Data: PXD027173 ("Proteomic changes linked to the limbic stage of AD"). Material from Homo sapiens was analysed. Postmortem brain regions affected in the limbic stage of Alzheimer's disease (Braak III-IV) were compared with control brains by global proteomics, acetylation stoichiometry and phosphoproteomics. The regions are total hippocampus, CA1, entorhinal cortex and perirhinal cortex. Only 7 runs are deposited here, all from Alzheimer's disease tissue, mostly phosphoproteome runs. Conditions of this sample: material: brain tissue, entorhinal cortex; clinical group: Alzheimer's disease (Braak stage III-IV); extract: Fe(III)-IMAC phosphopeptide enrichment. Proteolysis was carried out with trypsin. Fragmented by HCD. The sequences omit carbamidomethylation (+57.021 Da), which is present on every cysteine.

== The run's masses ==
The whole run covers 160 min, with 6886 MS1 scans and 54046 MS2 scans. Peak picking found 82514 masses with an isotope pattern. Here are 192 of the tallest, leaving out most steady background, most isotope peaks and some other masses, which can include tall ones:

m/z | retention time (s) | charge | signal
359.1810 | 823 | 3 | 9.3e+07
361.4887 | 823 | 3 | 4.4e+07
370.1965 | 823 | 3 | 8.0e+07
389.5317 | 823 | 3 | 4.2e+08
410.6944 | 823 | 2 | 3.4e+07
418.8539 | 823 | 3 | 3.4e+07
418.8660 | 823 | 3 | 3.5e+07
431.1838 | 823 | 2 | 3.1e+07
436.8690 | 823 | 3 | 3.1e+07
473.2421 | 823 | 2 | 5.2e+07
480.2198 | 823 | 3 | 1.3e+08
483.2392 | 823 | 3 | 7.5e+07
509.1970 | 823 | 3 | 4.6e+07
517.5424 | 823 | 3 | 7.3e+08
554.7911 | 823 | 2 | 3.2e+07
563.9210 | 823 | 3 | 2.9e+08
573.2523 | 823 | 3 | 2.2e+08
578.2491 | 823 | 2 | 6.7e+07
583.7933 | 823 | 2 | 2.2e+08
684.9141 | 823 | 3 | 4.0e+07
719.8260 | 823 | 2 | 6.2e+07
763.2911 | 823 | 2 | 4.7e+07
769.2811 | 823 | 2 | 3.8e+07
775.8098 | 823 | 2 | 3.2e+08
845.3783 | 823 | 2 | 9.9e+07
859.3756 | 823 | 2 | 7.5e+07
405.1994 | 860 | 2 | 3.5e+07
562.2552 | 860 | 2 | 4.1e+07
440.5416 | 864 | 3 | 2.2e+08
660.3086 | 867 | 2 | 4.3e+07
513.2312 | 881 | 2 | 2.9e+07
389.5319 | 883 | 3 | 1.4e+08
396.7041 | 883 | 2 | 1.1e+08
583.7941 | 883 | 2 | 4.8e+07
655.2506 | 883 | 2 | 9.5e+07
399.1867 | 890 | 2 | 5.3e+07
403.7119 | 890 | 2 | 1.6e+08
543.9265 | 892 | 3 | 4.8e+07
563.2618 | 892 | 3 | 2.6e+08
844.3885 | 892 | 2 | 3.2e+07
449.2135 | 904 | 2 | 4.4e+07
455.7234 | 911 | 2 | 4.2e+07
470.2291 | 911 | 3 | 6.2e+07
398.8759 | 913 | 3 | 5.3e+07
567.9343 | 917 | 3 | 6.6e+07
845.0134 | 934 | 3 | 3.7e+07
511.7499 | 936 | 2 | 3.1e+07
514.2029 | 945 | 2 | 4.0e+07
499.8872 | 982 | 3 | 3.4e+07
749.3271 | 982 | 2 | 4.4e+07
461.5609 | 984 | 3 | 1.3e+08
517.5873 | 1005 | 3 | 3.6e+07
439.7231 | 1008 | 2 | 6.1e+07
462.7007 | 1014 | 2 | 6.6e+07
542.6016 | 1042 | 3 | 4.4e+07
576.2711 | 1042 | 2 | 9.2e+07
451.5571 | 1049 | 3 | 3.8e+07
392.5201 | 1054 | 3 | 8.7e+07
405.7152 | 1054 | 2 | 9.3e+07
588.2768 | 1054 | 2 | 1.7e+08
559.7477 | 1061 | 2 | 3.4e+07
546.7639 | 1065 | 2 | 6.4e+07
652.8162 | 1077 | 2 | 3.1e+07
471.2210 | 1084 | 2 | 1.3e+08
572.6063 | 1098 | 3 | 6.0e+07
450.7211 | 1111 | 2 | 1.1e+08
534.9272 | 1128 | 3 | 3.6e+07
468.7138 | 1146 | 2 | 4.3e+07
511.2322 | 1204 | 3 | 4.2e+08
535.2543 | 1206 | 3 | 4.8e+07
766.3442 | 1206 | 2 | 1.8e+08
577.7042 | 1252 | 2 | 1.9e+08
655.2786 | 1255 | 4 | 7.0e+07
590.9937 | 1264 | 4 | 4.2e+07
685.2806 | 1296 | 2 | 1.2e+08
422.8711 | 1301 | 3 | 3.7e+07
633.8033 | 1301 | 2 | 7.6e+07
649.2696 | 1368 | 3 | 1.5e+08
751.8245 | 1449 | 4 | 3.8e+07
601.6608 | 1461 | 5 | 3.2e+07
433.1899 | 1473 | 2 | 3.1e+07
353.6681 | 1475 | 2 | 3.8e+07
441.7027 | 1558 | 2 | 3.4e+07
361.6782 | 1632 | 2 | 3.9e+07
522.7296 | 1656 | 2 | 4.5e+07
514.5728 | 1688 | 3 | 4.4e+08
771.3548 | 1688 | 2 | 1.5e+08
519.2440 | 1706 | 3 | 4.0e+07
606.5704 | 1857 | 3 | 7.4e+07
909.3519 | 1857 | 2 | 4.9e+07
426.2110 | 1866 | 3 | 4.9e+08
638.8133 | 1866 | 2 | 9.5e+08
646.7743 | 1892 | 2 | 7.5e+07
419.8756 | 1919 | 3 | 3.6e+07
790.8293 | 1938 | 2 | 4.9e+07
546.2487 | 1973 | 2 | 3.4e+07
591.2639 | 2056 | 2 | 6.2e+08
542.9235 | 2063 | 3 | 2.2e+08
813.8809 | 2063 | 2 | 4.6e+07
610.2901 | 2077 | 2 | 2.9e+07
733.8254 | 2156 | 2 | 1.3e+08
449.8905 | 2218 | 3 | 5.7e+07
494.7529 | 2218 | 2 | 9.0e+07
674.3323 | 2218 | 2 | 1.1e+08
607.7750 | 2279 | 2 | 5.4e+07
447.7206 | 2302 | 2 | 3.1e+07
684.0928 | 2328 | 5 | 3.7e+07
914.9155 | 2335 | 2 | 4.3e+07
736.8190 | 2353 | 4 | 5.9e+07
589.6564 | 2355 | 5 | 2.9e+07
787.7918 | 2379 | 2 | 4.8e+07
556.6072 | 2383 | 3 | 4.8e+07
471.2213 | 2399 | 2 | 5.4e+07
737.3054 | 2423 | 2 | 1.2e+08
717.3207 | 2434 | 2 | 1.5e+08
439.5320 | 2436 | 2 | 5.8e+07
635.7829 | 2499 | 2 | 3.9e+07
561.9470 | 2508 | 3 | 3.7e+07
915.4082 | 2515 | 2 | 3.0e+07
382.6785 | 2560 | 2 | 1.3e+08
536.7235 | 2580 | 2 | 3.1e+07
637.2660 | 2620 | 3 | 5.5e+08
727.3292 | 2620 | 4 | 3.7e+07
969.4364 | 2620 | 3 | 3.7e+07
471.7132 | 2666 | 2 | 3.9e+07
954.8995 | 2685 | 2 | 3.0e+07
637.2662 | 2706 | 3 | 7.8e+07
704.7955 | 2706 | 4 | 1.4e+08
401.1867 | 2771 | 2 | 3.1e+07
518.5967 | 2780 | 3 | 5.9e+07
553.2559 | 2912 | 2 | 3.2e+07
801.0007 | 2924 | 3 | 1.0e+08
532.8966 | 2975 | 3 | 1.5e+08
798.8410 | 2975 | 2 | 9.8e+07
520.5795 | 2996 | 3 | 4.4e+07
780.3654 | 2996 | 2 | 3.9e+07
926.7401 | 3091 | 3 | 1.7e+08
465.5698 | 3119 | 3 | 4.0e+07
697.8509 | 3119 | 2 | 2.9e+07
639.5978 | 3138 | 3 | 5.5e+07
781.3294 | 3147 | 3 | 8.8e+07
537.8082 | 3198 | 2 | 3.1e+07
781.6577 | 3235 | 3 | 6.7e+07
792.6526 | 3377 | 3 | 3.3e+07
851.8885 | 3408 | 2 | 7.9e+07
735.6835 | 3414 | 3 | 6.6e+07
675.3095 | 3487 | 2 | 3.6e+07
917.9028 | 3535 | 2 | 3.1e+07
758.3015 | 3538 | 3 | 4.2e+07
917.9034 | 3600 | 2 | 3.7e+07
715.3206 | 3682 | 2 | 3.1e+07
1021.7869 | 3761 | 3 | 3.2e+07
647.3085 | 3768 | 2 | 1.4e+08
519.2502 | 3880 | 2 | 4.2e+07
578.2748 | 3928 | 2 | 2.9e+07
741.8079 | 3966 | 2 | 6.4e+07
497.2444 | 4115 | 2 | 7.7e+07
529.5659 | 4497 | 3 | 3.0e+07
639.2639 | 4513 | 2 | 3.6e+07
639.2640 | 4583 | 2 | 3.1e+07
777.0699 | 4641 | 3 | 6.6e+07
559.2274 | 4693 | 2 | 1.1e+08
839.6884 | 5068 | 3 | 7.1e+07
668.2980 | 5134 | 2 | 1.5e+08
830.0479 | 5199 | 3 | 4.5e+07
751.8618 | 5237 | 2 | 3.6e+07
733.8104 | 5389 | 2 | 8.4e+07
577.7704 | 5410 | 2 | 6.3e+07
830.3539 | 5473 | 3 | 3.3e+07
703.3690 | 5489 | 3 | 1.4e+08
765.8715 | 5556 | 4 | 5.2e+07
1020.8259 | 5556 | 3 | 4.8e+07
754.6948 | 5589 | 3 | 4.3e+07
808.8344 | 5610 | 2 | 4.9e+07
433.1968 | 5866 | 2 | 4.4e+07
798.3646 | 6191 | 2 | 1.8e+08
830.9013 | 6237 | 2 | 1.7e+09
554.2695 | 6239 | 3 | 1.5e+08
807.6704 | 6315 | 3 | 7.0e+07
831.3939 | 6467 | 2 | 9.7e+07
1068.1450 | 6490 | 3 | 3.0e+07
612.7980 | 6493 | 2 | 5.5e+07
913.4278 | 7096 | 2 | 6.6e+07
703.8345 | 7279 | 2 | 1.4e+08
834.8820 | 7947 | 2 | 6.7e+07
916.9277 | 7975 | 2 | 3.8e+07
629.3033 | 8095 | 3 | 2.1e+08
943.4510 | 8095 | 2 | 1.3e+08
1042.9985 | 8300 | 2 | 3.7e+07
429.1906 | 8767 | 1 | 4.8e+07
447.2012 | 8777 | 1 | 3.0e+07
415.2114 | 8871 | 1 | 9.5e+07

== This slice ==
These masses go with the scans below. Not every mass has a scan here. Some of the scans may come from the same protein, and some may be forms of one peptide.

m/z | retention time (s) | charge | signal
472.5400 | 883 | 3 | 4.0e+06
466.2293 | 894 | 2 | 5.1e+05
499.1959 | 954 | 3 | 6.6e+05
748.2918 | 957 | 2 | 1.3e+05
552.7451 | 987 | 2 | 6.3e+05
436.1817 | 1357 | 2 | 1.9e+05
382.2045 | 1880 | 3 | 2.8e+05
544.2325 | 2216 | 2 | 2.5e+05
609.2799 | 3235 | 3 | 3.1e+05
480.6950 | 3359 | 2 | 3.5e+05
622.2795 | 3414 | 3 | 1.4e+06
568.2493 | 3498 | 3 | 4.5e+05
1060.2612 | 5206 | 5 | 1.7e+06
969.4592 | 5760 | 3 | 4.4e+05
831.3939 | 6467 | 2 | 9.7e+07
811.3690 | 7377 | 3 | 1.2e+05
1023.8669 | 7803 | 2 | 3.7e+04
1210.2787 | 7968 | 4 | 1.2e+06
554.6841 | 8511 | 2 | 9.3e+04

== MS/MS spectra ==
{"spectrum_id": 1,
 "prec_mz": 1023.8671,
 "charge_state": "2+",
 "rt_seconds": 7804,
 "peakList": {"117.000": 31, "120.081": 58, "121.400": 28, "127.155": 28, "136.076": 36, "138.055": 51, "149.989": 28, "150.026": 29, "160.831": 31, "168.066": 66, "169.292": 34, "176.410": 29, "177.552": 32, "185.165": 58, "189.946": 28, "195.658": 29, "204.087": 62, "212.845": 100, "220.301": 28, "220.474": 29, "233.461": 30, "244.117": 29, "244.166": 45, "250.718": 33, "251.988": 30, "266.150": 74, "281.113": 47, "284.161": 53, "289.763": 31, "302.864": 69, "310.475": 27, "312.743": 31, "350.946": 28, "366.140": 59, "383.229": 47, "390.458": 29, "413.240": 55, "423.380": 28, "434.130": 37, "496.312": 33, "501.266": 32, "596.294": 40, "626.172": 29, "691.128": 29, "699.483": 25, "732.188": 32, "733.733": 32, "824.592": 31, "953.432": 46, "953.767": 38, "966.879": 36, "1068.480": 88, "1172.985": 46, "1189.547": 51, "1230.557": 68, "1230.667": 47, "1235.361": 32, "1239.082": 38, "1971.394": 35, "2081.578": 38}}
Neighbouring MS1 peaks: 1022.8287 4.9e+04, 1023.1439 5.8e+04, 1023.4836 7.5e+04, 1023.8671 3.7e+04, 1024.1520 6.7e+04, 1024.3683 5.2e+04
Top hit: no confident match

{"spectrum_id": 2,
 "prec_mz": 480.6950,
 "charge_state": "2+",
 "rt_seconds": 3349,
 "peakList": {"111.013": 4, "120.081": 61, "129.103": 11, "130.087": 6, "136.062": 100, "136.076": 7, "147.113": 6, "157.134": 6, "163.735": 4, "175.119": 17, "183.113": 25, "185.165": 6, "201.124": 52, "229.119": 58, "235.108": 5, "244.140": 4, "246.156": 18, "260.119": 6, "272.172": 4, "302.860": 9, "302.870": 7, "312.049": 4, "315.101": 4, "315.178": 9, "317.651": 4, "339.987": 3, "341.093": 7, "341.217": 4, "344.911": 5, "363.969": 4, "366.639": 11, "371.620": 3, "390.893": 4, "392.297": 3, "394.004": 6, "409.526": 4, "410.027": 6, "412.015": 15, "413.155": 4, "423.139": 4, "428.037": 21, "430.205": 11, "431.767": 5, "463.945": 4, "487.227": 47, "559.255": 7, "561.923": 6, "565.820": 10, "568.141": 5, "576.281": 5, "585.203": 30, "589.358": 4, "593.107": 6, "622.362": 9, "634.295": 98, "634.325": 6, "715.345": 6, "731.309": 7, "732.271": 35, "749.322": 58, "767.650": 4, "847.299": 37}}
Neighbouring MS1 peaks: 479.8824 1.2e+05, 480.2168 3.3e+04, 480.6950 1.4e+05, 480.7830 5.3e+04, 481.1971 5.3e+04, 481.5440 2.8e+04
Top hit: IDFGDS(ph)AR - very high, 99%
Source protein: Guanine nucleotide-binding protein G(i) subunit alpha-1 (GNAI1, P63096)
Peak labels: imm. F (120.081), y1 (175.119), a2 (201.124), b2 (229.119), y2 (246.156), y3-98 (315.178), y6-98^2 (317.651), y6^2 (366.639), y3 (413.155), y4-98 (430.205), y5-98 (487.227), y5 (585.203), y6-98 (634.295), y6 (732.271), y7-98 (749.322), y7 (847.299)

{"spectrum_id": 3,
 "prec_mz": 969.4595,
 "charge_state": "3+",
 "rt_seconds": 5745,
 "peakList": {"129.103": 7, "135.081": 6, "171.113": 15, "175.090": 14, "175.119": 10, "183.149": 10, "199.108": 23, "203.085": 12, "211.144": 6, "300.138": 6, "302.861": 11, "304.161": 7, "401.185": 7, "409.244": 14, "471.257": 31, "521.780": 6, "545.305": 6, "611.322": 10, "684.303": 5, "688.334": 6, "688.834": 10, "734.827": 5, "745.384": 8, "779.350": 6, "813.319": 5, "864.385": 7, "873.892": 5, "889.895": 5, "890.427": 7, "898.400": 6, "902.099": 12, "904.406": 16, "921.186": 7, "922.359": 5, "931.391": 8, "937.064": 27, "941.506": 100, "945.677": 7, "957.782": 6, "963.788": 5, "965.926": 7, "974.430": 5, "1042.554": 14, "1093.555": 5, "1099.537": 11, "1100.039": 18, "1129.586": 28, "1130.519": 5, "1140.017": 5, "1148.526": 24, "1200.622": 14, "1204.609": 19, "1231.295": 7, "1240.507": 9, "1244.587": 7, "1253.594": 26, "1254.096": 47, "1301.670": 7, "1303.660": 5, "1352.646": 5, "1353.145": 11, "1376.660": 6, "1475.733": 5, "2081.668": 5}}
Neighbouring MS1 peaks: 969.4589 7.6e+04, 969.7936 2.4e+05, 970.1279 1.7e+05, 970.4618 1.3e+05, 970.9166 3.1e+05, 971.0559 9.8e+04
Top hit: MAPTPIPTRS(ph)PSDSSTASTPVAEQIER - moderate, 70%; MAPTPIPTRSPS(ph)DSSTASTPVAEQIER - very low, 15%; MAPTPIPT(ph)RSPSDSSTASTPVAEQIER - very low, 10%
The site of the modification is ambiguous.
Source protein: Drebrin (DBN1, Q16643)
Peak labels, assuming the first: VA internal (171.113), a2 (175.090), y1 (175.119), PI-28 internal (183.149), PT internal (199.108), b2 (203.085), PI internal (211.144), b3 (300.138), y2 (304.161), b4 (401.185), PTPI internal (409.244), y8^2 (471.257), y9^2 (521.780), y4 (545.305), b6 (611.322), y6 (745.384), y25^3 (902.099), y8 (941.506), precursor-17^3 (963.788), b19-18^2 (974.430), y9 (1042.554), y21-98^2 (1099.537), y21-98^2 M+1 (1100.039), y10 (1129.586), y21-17^2 (1140.017), y21^2 (1148.526), y11 (1200.622), y23-98^2 (1204.609), y23-18^2 (1244.587), y23^2 (1253.594), y23^2 M+1 (1254.096), y12 (1301.670), y25-98^2 (1303.660), y25^2 (1352.646), y25^2 M+1 (1353.145), y14 (1475.733)

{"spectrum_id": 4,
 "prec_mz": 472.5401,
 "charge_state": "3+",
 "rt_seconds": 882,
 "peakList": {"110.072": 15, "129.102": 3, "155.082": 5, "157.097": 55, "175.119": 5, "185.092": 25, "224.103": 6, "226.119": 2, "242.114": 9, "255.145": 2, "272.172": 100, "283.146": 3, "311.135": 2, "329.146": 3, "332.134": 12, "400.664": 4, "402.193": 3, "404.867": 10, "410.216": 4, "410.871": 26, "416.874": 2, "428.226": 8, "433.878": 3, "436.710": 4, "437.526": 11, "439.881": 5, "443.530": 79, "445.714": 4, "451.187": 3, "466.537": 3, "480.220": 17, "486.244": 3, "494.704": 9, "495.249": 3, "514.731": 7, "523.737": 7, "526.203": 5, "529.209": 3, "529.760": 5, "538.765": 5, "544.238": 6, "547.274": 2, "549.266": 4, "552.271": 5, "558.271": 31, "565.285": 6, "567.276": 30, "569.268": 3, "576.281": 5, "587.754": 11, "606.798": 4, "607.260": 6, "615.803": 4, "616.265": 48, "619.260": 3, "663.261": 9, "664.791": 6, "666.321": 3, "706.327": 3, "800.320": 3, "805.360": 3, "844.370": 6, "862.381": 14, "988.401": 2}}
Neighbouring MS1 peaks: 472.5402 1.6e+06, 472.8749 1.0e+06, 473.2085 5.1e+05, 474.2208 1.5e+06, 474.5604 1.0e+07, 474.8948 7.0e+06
Top hit: SPGSVSTHHSS(ph)PR - low, 55%; SPGSVSTHHS(ph)SPR - low, 45%
The site of the modification is ambiguous.
Source protein: Membrane-associated guanylate kinase, WW and PDZ domain-containing protein 2 (MAGI2, Q86UL8)
Peak labels, assuming the first: imm. H (110.072), PG internal (155.082), a2 (157.097), y1 (175.119), b2 (185.092), b3-18 (224.103), b3 (242.114), y2-17 (255.145), y2 (272.172), y5-98^2 (283.146), b4-18 (311.135), b4 (329.146), y5^2 (332.134), y6^2 (400.664), y4-98 (428.226), precursor-98^3 (439.881), y12^3 (443.530), b9^2 (445.714), y7^2 (451.187), precursor-18^3 (466.537), b10-18^2 (480.220), y8^2 (494.704), y9-98^2 (495.249), b11-98^2 (523.737), y4 (526.203), y10-98^2 (538.765), y9^2 (544.238), y5-98 (565.285), y11-98^2 (567.276), y10^2 (587.754), y11-18^2 (607.260), y12-98^2 (615.803), y11^2 (616.265), y5 (663.261), y12^2 (664.791), y6 (800.320), y8 (988.401)

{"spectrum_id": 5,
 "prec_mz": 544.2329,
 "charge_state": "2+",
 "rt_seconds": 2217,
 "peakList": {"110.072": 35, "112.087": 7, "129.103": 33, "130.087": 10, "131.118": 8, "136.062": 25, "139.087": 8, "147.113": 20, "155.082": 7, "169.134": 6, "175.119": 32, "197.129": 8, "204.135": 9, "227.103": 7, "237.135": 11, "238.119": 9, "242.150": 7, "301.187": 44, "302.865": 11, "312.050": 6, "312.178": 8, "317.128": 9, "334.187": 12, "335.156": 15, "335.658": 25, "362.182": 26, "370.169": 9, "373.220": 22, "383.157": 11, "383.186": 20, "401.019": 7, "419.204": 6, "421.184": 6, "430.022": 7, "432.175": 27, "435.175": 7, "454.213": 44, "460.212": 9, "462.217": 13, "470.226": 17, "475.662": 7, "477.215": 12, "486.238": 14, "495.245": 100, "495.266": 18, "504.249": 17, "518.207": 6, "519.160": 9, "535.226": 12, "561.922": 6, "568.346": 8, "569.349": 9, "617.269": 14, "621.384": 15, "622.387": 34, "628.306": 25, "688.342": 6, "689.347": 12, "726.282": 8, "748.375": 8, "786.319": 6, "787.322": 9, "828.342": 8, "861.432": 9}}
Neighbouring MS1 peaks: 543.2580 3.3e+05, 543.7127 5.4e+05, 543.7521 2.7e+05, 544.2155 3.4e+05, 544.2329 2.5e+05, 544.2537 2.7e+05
Top hit: (pyro)-QLHGES(ph)PTR - very high, 99%
Source protein: Regulating synaptic membrane exocytosis protein 2 (RIMS2, Q9UQ26)
Peak labels: imm. H (110.072), imm. R-17 (112.087), y1 (175.119), a2 (197.129), a3 (334.187), b3 (362.182), y3 (373.220), y7-98^2 (383.186), b4 (419.204), y7^2 (432.175), precursor-98^2 (495.245), precursor-18^2 (535.226), b6-98 (617.269), y6-98 (628.306), y6 (726.282)

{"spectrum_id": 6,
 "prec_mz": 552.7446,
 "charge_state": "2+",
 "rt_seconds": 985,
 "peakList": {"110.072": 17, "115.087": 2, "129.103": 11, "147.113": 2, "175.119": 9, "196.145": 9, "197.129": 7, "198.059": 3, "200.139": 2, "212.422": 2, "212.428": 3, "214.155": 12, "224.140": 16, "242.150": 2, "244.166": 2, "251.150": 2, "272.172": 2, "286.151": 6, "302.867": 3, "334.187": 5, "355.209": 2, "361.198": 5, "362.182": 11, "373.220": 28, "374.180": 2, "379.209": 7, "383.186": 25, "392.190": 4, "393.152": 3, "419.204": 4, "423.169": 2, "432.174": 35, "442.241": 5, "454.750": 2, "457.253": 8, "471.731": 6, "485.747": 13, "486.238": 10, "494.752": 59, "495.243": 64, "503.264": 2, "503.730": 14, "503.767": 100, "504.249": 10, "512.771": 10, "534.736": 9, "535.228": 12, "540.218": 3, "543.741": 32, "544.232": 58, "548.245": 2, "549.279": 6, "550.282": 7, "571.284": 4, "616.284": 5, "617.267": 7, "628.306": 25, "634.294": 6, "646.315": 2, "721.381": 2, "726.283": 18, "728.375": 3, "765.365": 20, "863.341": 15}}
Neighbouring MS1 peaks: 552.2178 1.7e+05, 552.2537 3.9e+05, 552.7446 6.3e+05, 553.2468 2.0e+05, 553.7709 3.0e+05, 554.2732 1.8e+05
Relative to scan 5, this peptide measures about 17.02 Da heavier. Shared peaks include that scan's y1, y3, y6 and y7^2. Shifted by that mass: that scan's b3 to 379.209.
Top hit: QLHGES(ph)PTR - very high, 99%
Source protein: Regulating synaptic membrane exocytosis protein 2 (RIMS2, Q9UQ26)
Peak labels: imm. H (110.072), y1 (175.119), a2 (214.155), b2-18 (224.140), b2 (242.150), LH internal (251.150), y3-18 (355.209), b3-18 (361.198), b3-17 (362.182), y3 (373.220), b3 (379.209), y7-98^2 (383.186), b4-17 (419.204), y7-18^2 (423.169), y7^2 (432.174), y4-98 (442.241), y4 (540.218), precursor-18^2 (543.741), precursor-17^2 (544.232), b5-17 (548.245), y5-98 (571.284), y6-98 (628.306), b6-98 (634.294), y6 (726.283), y7-98 (765.365), y7 (863.341)

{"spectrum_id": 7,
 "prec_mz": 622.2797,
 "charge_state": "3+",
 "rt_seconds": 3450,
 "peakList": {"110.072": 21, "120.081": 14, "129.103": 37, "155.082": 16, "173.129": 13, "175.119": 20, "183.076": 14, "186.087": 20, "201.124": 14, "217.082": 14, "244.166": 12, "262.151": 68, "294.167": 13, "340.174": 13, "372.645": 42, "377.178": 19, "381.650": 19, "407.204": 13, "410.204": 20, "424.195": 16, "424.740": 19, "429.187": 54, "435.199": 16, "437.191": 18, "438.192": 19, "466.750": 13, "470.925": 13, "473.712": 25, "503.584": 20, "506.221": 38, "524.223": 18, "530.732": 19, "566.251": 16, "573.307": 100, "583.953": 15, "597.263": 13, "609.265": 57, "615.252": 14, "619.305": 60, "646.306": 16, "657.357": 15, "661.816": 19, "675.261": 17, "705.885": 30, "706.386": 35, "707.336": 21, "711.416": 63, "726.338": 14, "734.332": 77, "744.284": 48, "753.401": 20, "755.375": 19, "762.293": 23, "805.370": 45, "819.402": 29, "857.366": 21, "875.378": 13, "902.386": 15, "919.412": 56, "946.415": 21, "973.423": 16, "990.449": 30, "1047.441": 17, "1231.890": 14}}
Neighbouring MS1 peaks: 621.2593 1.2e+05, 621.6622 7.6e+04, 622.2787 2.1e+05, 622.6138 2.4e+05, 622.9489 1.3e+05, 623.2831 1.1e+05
Top hit: RHS(ph)DVSLANADLEDSR - very high, 99%
Source protein: Regulating synaptic membrane exocytosis protein 2 (RIMS2, Q9UQ26)
Peak labels: imm. H (110.072), SL-28 internal (173.129), y1 (175.119), AN internal (186.087), SL internal (201.124), y2 (262.151), b2 (294.167), b6-18^2 (372.645), y3 (377.178), b6^2 (381.650), b7-18^2 (429.187), b7^2 (438.192), b8^2 (473.712), y4 (506.221), b9^2 (530.732), b10^2 (566.251), b11-17^2 (615.252), y5 (619.305), b5 (675.261), y6 (734.332), b6-18 (744.284), b6 (762.293), y7 (805.370), b7-18 (857.366), b7 (875.378), y8-17 (902.386), y8 (919.412), b8 (946.415), y9-17 (973.423), y9 (990.449)

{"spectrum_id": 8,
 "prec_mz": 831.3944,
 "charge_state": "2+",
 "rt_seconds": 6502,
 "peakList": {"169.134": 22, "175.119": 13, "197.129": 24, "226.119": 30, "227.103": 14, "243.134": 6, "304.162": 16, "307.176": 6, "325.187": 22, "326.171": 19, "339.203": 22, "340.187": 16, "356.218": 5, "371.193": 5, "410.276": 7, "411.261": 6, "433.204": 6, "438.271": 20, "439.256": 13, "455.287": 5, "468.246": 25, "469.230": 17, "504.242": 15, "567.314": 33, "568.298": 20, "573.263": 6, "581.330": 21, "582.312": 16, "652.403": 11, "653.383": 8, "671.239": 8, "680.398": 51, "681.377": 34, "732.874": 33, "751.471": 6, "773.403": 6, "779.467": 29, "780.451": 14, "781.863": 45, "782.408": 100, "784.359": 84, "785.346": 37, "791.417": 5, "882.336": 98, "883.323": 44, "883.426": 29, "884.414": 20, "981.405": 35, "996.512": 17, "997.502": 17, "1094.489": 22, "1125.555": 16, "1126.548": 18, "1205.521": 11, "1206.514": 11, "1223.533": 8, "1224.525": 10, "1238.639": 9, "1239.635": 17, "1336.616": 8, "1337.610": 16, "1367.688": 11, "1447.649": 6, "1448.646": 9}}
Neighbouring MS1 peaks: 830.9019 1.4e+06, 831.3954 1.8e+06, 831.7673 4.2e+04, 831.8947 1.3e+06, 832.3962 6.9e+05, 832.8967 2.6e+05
Top hit: no confident match

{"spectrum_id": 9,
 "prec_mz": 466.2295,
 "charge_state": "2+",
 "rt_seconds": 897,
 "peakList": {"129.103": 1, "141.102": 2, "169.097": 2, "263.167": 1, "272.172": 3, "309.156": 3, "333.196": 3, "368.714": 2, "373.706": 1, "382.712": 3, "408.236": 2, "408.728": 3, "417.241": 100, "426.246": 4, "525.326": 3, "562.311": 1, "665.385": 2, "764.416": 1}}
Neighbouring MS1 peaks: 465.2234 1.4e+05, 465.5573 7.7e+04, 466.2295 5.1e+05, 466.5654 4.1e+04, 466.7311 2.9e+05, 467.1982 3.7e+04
Top hit: PAAS(ph)PRPR - very high, 99%
Source protein: Isoform 5 of Calpastatin (CAST, P20810-5)
Peak labels: a2 (141.102), b2 (169.097), y4^2 (263.167), y2 (272.172), b4-98 (309.156), y6-98^2 (333.196), y7-98^2 (368.714), precursor-98^2 (417.241), y4 (525.326), b6-98 (562.311), y6-98 (665.385)

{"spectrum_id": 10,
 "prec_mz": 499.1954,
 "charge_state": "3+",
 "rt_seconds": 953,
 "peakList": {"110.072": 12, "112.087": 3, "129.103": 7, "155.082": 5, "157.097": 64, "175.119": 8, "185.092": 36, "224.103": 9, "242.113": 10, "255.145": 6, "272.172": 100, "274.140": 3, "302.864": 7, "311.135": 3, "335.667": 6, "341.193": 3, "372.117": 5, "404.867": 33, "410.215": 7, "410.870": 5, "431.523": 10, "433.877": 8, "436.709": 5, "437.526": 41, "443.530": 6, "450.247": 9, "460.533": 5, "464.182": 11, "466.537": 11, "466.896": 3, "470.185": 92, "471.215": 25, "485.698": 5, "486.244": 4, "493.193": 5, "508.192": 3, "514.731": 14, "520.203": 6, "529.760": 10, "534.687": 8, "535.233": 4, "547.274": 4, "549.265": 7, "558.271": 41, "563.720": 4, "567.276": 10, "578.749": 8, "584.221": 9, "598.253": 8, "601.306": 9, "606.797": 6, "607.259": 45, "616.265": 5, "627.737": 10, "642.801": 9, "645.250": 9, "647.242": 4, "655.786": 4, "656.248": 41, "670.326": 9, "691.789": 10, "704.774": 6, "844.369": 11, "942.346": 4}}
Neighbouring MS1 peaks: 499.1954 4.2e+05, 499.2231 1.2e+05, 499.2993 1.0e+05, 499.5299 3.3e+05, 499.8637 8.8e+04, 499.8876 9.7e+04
Top hit: SPGSVSTHHS(ph)S(ph)PR - very high, 99%
Source protein: Membrane-associated guanylate kinase, WW and PDZ domain-containing protein 2 (MAGI2, Q86UL8)
Peak labels: imm. H (110.072), imm. R-17 (112.087), PG internal (155.082), a2 (157.097), y1 (175.119), b2 (185.092), b3-18 (224.103), b3 (242.113), y2-17 (255.145), y2 (272.172), SVS internal (274.140), b4-18 (311.135), y3-98 (341.193), y5^2 (372.117), b9-18^2 (436.709), precursor-98^3 (466.537), y12^3 (470.185), y8-98^2 (485.698), precursor-18^3 (493.193), y4-98 (508.192), b10-18^2 (520.203), y8^2 (534.687), y9-98^2 (535.233), b11-98^2 (563.720), y10-98^2 (578.749), y9^2 (584.221), y11-98^2 (607.259), y10^2 (627.737), y5-98 (645.250), y11-18^2 (647.242), y12-98^2 (655.786), y11^2 (656.248), y12^2 (704.774)

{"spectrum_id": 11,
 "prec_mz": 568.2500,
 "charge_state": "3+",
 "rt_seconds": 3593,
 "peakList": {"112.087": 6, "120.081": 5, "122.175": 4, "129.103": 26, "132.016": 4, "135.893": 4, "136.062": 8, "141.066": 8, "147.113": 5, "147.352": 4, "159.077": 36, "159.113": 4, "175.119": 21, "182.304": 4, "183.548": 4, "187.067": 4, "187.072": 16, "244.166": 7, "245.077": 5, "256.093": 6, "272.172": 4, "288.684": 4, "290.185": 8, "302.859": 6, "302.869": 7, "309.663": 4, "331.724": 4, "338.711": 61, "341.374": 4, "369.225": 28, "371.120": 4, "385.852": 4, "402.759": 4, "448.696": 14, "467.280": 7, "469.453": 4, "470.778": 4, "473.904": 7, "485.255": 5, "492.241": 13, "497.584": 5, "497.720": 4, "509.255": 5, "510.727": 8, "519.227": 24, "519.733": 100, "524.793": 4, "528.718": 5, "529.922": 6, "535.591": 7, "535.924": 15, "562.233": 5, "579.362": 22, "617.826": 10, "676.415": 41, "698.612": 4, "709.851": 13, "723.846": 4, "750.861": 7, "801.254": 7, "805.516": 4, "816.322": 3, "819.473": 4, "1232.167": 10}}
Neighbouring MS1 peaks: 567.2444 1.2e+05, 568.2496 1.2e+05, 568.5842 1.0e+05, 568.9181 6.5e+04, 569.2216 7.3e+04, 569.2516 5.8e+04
Top hit: DAS(ph)DGEDEKPPLPPR - very high, 99%
Source protein: Phosphatidylinositol 3,4,5-trisphosphate 5-phosphatase 2 (INPPL1, O15357)
Peak labels: imm. R-17 (112.087), a2 (159.077), y1 (175.119), b2 (187.072), ED internal (245.077), b3-98 (256.093), y2 (272.172), y5^2 (290.185), y6^2 (338.711), y3 (369.225), b4-98 (371.120), y7^2 (402.759), y8^2 (467.280), y9^2 (524.793), precursor-98^3 (535.591), b11-98^2 (562.233), y5 (579.362), y11^2 (617.826), y6 (676.415), y13-98^2 (709.851), b8-98 (801.254)

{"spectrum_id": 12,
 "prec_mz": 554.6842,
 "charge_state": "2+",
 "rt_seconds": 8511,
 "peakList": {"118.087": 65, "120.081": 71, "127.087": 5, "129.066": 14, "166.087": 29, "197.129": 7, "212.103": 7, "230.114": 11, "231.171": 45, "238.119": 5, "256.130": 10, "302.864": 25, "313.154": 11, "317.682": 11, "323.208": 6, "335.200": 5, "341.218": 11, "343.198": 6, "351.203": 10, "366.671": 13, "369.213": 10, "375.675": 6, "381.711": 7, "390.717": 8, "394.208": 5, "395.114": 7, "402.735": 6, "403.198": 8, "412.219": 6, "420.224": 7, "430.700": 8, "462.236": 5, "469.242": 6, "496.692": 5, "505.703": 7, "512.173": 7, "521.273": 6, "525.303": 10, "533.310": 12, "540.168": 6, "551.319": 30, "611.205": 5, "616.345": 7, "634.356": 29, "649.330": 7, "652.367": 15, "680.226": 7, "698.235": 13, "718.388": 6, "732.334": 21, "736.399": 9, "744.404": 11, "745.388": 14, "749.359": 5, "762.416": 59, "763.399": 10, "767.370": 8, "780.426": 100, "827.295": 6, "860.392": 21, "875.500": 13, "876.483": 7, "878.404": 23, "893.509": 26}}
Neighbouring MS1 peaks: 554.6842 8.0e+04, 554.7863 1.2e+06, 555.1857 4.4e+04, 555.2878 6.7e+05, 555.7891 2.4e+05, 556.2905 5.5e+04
Top hit: AGTCCAT(ph)CK - very low, 25%
Source protein: Collagen and calcium-binding EGF domain-containing protein 1 (CCBE1, Q6UXH8), if the peptide is right
Peak labels: b2 (129.066), b3-18 (212.103), b3 (230.114), precursor-98^2 (505.703)

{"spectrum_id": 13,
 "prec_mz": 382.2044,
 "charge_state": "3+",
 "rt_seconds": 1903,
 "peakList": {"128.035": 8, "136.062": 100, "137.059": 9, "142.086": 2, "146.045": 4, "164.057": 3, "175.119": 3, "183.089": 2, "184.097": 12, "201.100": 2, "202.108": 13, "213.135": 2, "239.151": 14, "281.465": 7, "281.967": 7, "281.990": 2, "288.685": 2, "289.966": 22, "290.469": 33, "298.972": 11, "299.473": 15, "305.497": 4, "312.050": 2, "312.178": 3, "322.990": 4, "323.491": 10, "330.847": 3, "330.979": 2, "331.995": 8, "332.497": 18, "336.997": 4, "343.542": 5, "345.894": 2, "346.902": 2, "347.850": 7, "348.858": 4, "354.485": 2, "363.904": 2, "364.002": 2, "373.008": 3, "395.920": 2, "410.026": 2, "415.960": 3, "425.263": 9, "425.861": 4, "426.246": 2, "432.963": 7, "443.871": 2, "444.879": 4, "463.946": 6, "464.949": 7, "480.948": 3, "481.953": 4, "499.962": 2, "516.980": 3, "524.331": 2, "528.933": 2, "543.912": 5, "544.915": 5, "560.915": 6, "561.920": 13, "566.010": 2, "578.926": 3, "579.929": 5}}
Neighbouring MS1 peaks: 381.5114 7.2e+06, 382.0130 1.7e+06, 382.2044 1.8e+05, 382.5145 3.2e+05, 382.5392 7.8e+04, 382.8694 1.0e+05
Top hit: RLSS(ph)PVLHR - low, 40%; RLS(ph)SPVLHR - very low, 15%
The site of the modification is ambiguous.
Source protein: Drebrin (DBN1, Q16643), if the peptide is right
Peak labels, assuming the first: y1 (175.119), y3^2 (213.135), y2 (312.178), y3 (425.263), b4-98 (426.246), y4 (524.331)

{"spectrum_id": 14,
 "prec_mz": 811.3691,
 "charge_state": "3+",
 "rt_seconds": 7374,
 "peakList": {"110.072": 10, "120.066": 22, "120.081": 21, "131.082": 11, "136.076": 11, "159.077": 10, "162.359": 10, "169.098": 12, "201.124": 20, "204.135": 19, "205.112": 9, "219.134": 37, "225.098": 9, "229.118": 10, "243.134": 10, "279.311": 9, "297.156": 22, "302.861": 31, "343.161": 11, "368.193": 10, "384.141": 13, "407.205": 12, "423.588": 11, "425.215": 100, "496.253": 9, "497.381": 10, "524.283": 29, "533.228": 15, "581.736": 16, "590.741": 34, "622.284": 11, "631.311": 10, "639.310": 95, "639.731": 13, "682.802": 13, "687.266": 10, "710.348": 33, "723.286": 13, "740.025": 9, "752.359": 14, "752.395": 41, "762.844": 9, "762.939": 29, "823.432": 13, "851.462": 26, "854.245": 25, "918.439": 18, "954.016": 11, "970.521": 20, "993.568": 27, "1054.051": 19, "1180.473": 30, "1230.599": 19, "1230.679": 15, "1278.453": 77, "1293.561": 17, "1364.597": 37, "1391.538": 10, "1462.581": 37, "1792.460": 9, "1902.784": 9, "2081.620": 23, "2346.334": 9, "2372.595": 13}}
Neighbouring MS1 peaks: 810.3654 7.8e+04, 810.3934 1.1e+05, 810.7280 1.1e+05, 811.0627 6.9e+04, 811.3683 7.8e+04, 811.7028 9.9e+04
Top hit: HSSLPTES(ph)DEDIAPAQQVDIVT - high, 90%
Source protein: Isoform 2 of AP-3 complex subunit delta-1 (AP3D1, O14617-2) (or a close relative)
Peak labels: imm. H (110.072), y1 (120.066), AP internal (169.098), y2-18 (201.124), y2 (219.134), b2 (225.098), DI internal (229.118), PAQ internal (297.156), QVD internal (343.161), APAQ internal (368.193), b4-18 (407.205), b4 (425.215), PAQQV internal (524.283), b10-98^2 (533.228), b11-98^2 (590.741), PAQQVD internal (639.310), b11^2 (639.731), b13-98^2 (682.802), b12-18^2 (687.266), b7 (752.359), y9 (970.521), b11-98 (1180.473), b11 (1278.453), b12-98 (1293.561), b13-98 (1364.597), b12 (1391.538), b13 (1462.581)

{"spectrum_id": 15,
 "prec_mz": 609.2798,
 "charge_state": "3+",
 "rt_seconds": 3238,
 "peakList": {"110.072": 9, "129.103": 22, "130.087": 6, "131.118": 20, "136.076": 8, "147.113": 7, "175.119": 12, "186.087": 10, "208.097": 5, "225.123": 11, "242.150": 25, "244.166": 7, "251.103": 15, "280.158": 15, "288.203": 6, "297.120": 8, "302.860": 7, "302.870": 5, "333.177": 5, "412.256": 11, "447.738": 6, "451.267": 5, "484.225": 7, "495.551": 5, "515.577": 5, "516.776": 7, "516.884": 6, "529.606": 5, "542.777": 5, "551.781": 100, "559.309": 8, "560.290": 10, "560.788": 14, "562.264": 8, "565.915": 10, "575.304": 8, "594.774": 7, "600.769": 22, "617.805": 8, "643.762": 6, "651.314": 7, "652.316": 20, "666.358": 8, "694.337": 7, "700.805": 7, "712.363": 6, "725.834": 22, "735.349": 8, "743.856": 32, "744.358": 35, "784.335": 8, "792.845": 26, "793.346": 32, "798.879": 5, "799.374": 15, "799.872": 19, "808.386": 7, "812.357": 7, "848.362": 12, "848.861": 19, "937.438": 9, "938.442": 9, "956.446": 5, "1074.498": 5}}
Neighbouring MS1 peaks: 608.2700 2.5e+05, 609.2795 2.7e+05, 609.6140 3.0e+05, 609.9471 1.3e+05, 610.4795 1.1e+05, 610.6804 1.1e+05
Top hit: IQGQLNHSDS(ph)SQYIR - low, 50%; IQGQLNHS(ph)DSSQYIR - low, 45%
The site of the modification is ambiguous.
Source protein: EVI5-like protein (EVI5L, Q96CN4)
Peak labels, assuming the first: imm. H (110.072), imm. Y (136.076), y1 (175.119), b2-17 (225.123), b2 (242.150), y2 (288.203), y3 (451.267), y10-98^2 (594.774), y10^2 (643.762), y11-98^2 (651.314), y5 (666.358), y13-98^2 (743.856), y13-98^2 M+1 (744.358), y13-17^2 (784.335), y13^2 (792.845), y13^2 M+1 (793.346), y14-17^2 (848.362), y14-17^2 M+1 (848.861), y8-98 (937.438), y8-98 M+1 (938.442), y9-98 (1074.498)

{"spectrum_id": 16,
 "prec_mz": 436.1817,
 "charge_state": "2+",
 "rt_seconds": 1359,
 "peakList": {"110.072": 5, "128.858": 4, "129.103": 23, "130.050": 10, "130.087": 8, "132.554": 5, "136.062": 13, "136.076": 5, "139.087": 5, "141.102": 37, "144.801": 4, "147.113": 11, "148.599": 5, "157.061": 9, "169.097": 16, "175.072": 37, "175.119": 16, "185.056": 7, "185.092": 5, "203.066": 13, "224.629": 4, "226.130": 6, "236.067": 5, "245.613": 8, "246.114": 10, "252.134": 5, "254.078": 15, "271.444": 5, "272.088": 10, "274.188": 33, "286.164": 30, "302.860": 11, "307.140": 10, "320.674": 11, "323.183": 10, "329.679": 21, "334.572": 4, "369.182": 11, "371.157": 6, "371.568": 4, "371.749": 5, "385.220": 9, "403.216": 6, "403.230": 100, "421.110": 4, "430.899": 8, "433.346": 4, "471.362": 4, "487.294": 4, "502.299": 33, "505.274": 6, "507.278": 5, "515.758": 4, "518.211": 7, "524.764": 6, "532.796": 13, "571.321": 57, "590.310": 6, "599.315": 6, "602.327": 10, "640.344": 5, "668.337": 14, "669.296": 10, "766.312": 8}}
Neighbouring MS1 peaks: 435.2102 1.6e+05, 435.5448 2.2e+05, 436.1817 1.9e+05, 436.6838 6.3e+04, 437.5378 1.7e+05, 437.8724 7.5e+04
Top hit: DSS(ph)VEVR - very high, 99%
Source protein: Eukaryotic translation initiation factor 3 subunit D (EIF3D, O15371)
Peak labels: a2 (175.072), y1 (175.119), b2-18 (185.056), b2 (203.066), b3-98 (272.088), y2 (274.188), y5-98^2 (286.164), y6-98^2 (329.679), b4-98 (371.157), y3-18 (385.220), y3 (403.230), y4 (502.299), y5-98 (571.321), y5 (669.296)

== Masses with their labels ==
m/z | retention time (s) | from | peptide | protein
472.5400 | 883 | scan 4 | SPGSVSTHHSS(ph)PR (site uncertain) | MAGI2
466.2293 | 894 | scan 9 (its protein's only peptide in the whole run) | PAAS(ph)PRPR | CAST (rests on one peptide)
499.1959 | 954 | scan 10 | SPGSVSTHHS(ph)S(ph)PR | MAGI2
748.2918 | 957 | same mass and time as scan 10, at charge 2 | SPGSVSTHHS(ph)S(ph)PR | MAGI2
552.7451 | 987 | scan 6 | QLHGES(ph)PTR | RIMS2
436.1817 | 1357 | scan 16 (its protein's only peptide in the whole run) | DSS(ph)VEVR | EIF3D (rests on one peptide)
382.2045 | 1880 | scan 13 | RLSS(ph)PVLHR (only a guess) | DBN1, if the peptide is right
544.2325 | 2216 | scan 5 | (pyro)-QLHGES(ph)PTR | RIMS2
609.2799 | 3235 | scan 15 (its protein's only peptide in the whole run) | IQGQLNHSDS(ph)SQYIR (site uncertain) | EVI5L (rests on one peptide)
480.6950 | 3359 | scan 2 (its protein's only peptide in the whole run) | IDFGDS(ph)AR | GNAI1 (rests on one peptide)
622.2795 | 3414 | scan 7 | RHS(ph)DVSLANADLEDSR | RIMS2
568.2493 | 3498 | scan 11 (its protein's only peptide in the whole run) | DAS(ph)DGEDEKPPLPPR | INPPL1 (rests on one peptide)
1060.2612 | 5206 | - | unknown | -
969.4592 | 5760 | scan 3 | MAPTPIPTRS(ph)PSDSSTASTPVAEQIER (site uncertain) | DBN1
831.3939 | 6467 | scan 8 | unknown | -
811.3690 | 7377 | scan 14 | HSSLPTES(ph)DEDIAPAQQVDIVT | AP3D1 (or a close relative)
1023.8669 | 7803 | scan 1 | unknown | -
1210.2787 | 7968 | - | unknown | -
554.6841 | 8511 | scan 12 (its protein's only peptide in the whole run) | AGTCCAT(ph)CK (only a guess) | CCBE1, if the peptide is right (rests on one peptide)

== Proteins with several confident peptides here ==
- Scans 5, 6 and 7: 2 peptides of Regulating synaptic membrane exocytosis protein 2 (RIMS2, Q9UQ26). These scans cover residues 398-413 and 951-959 of its 1411 residues.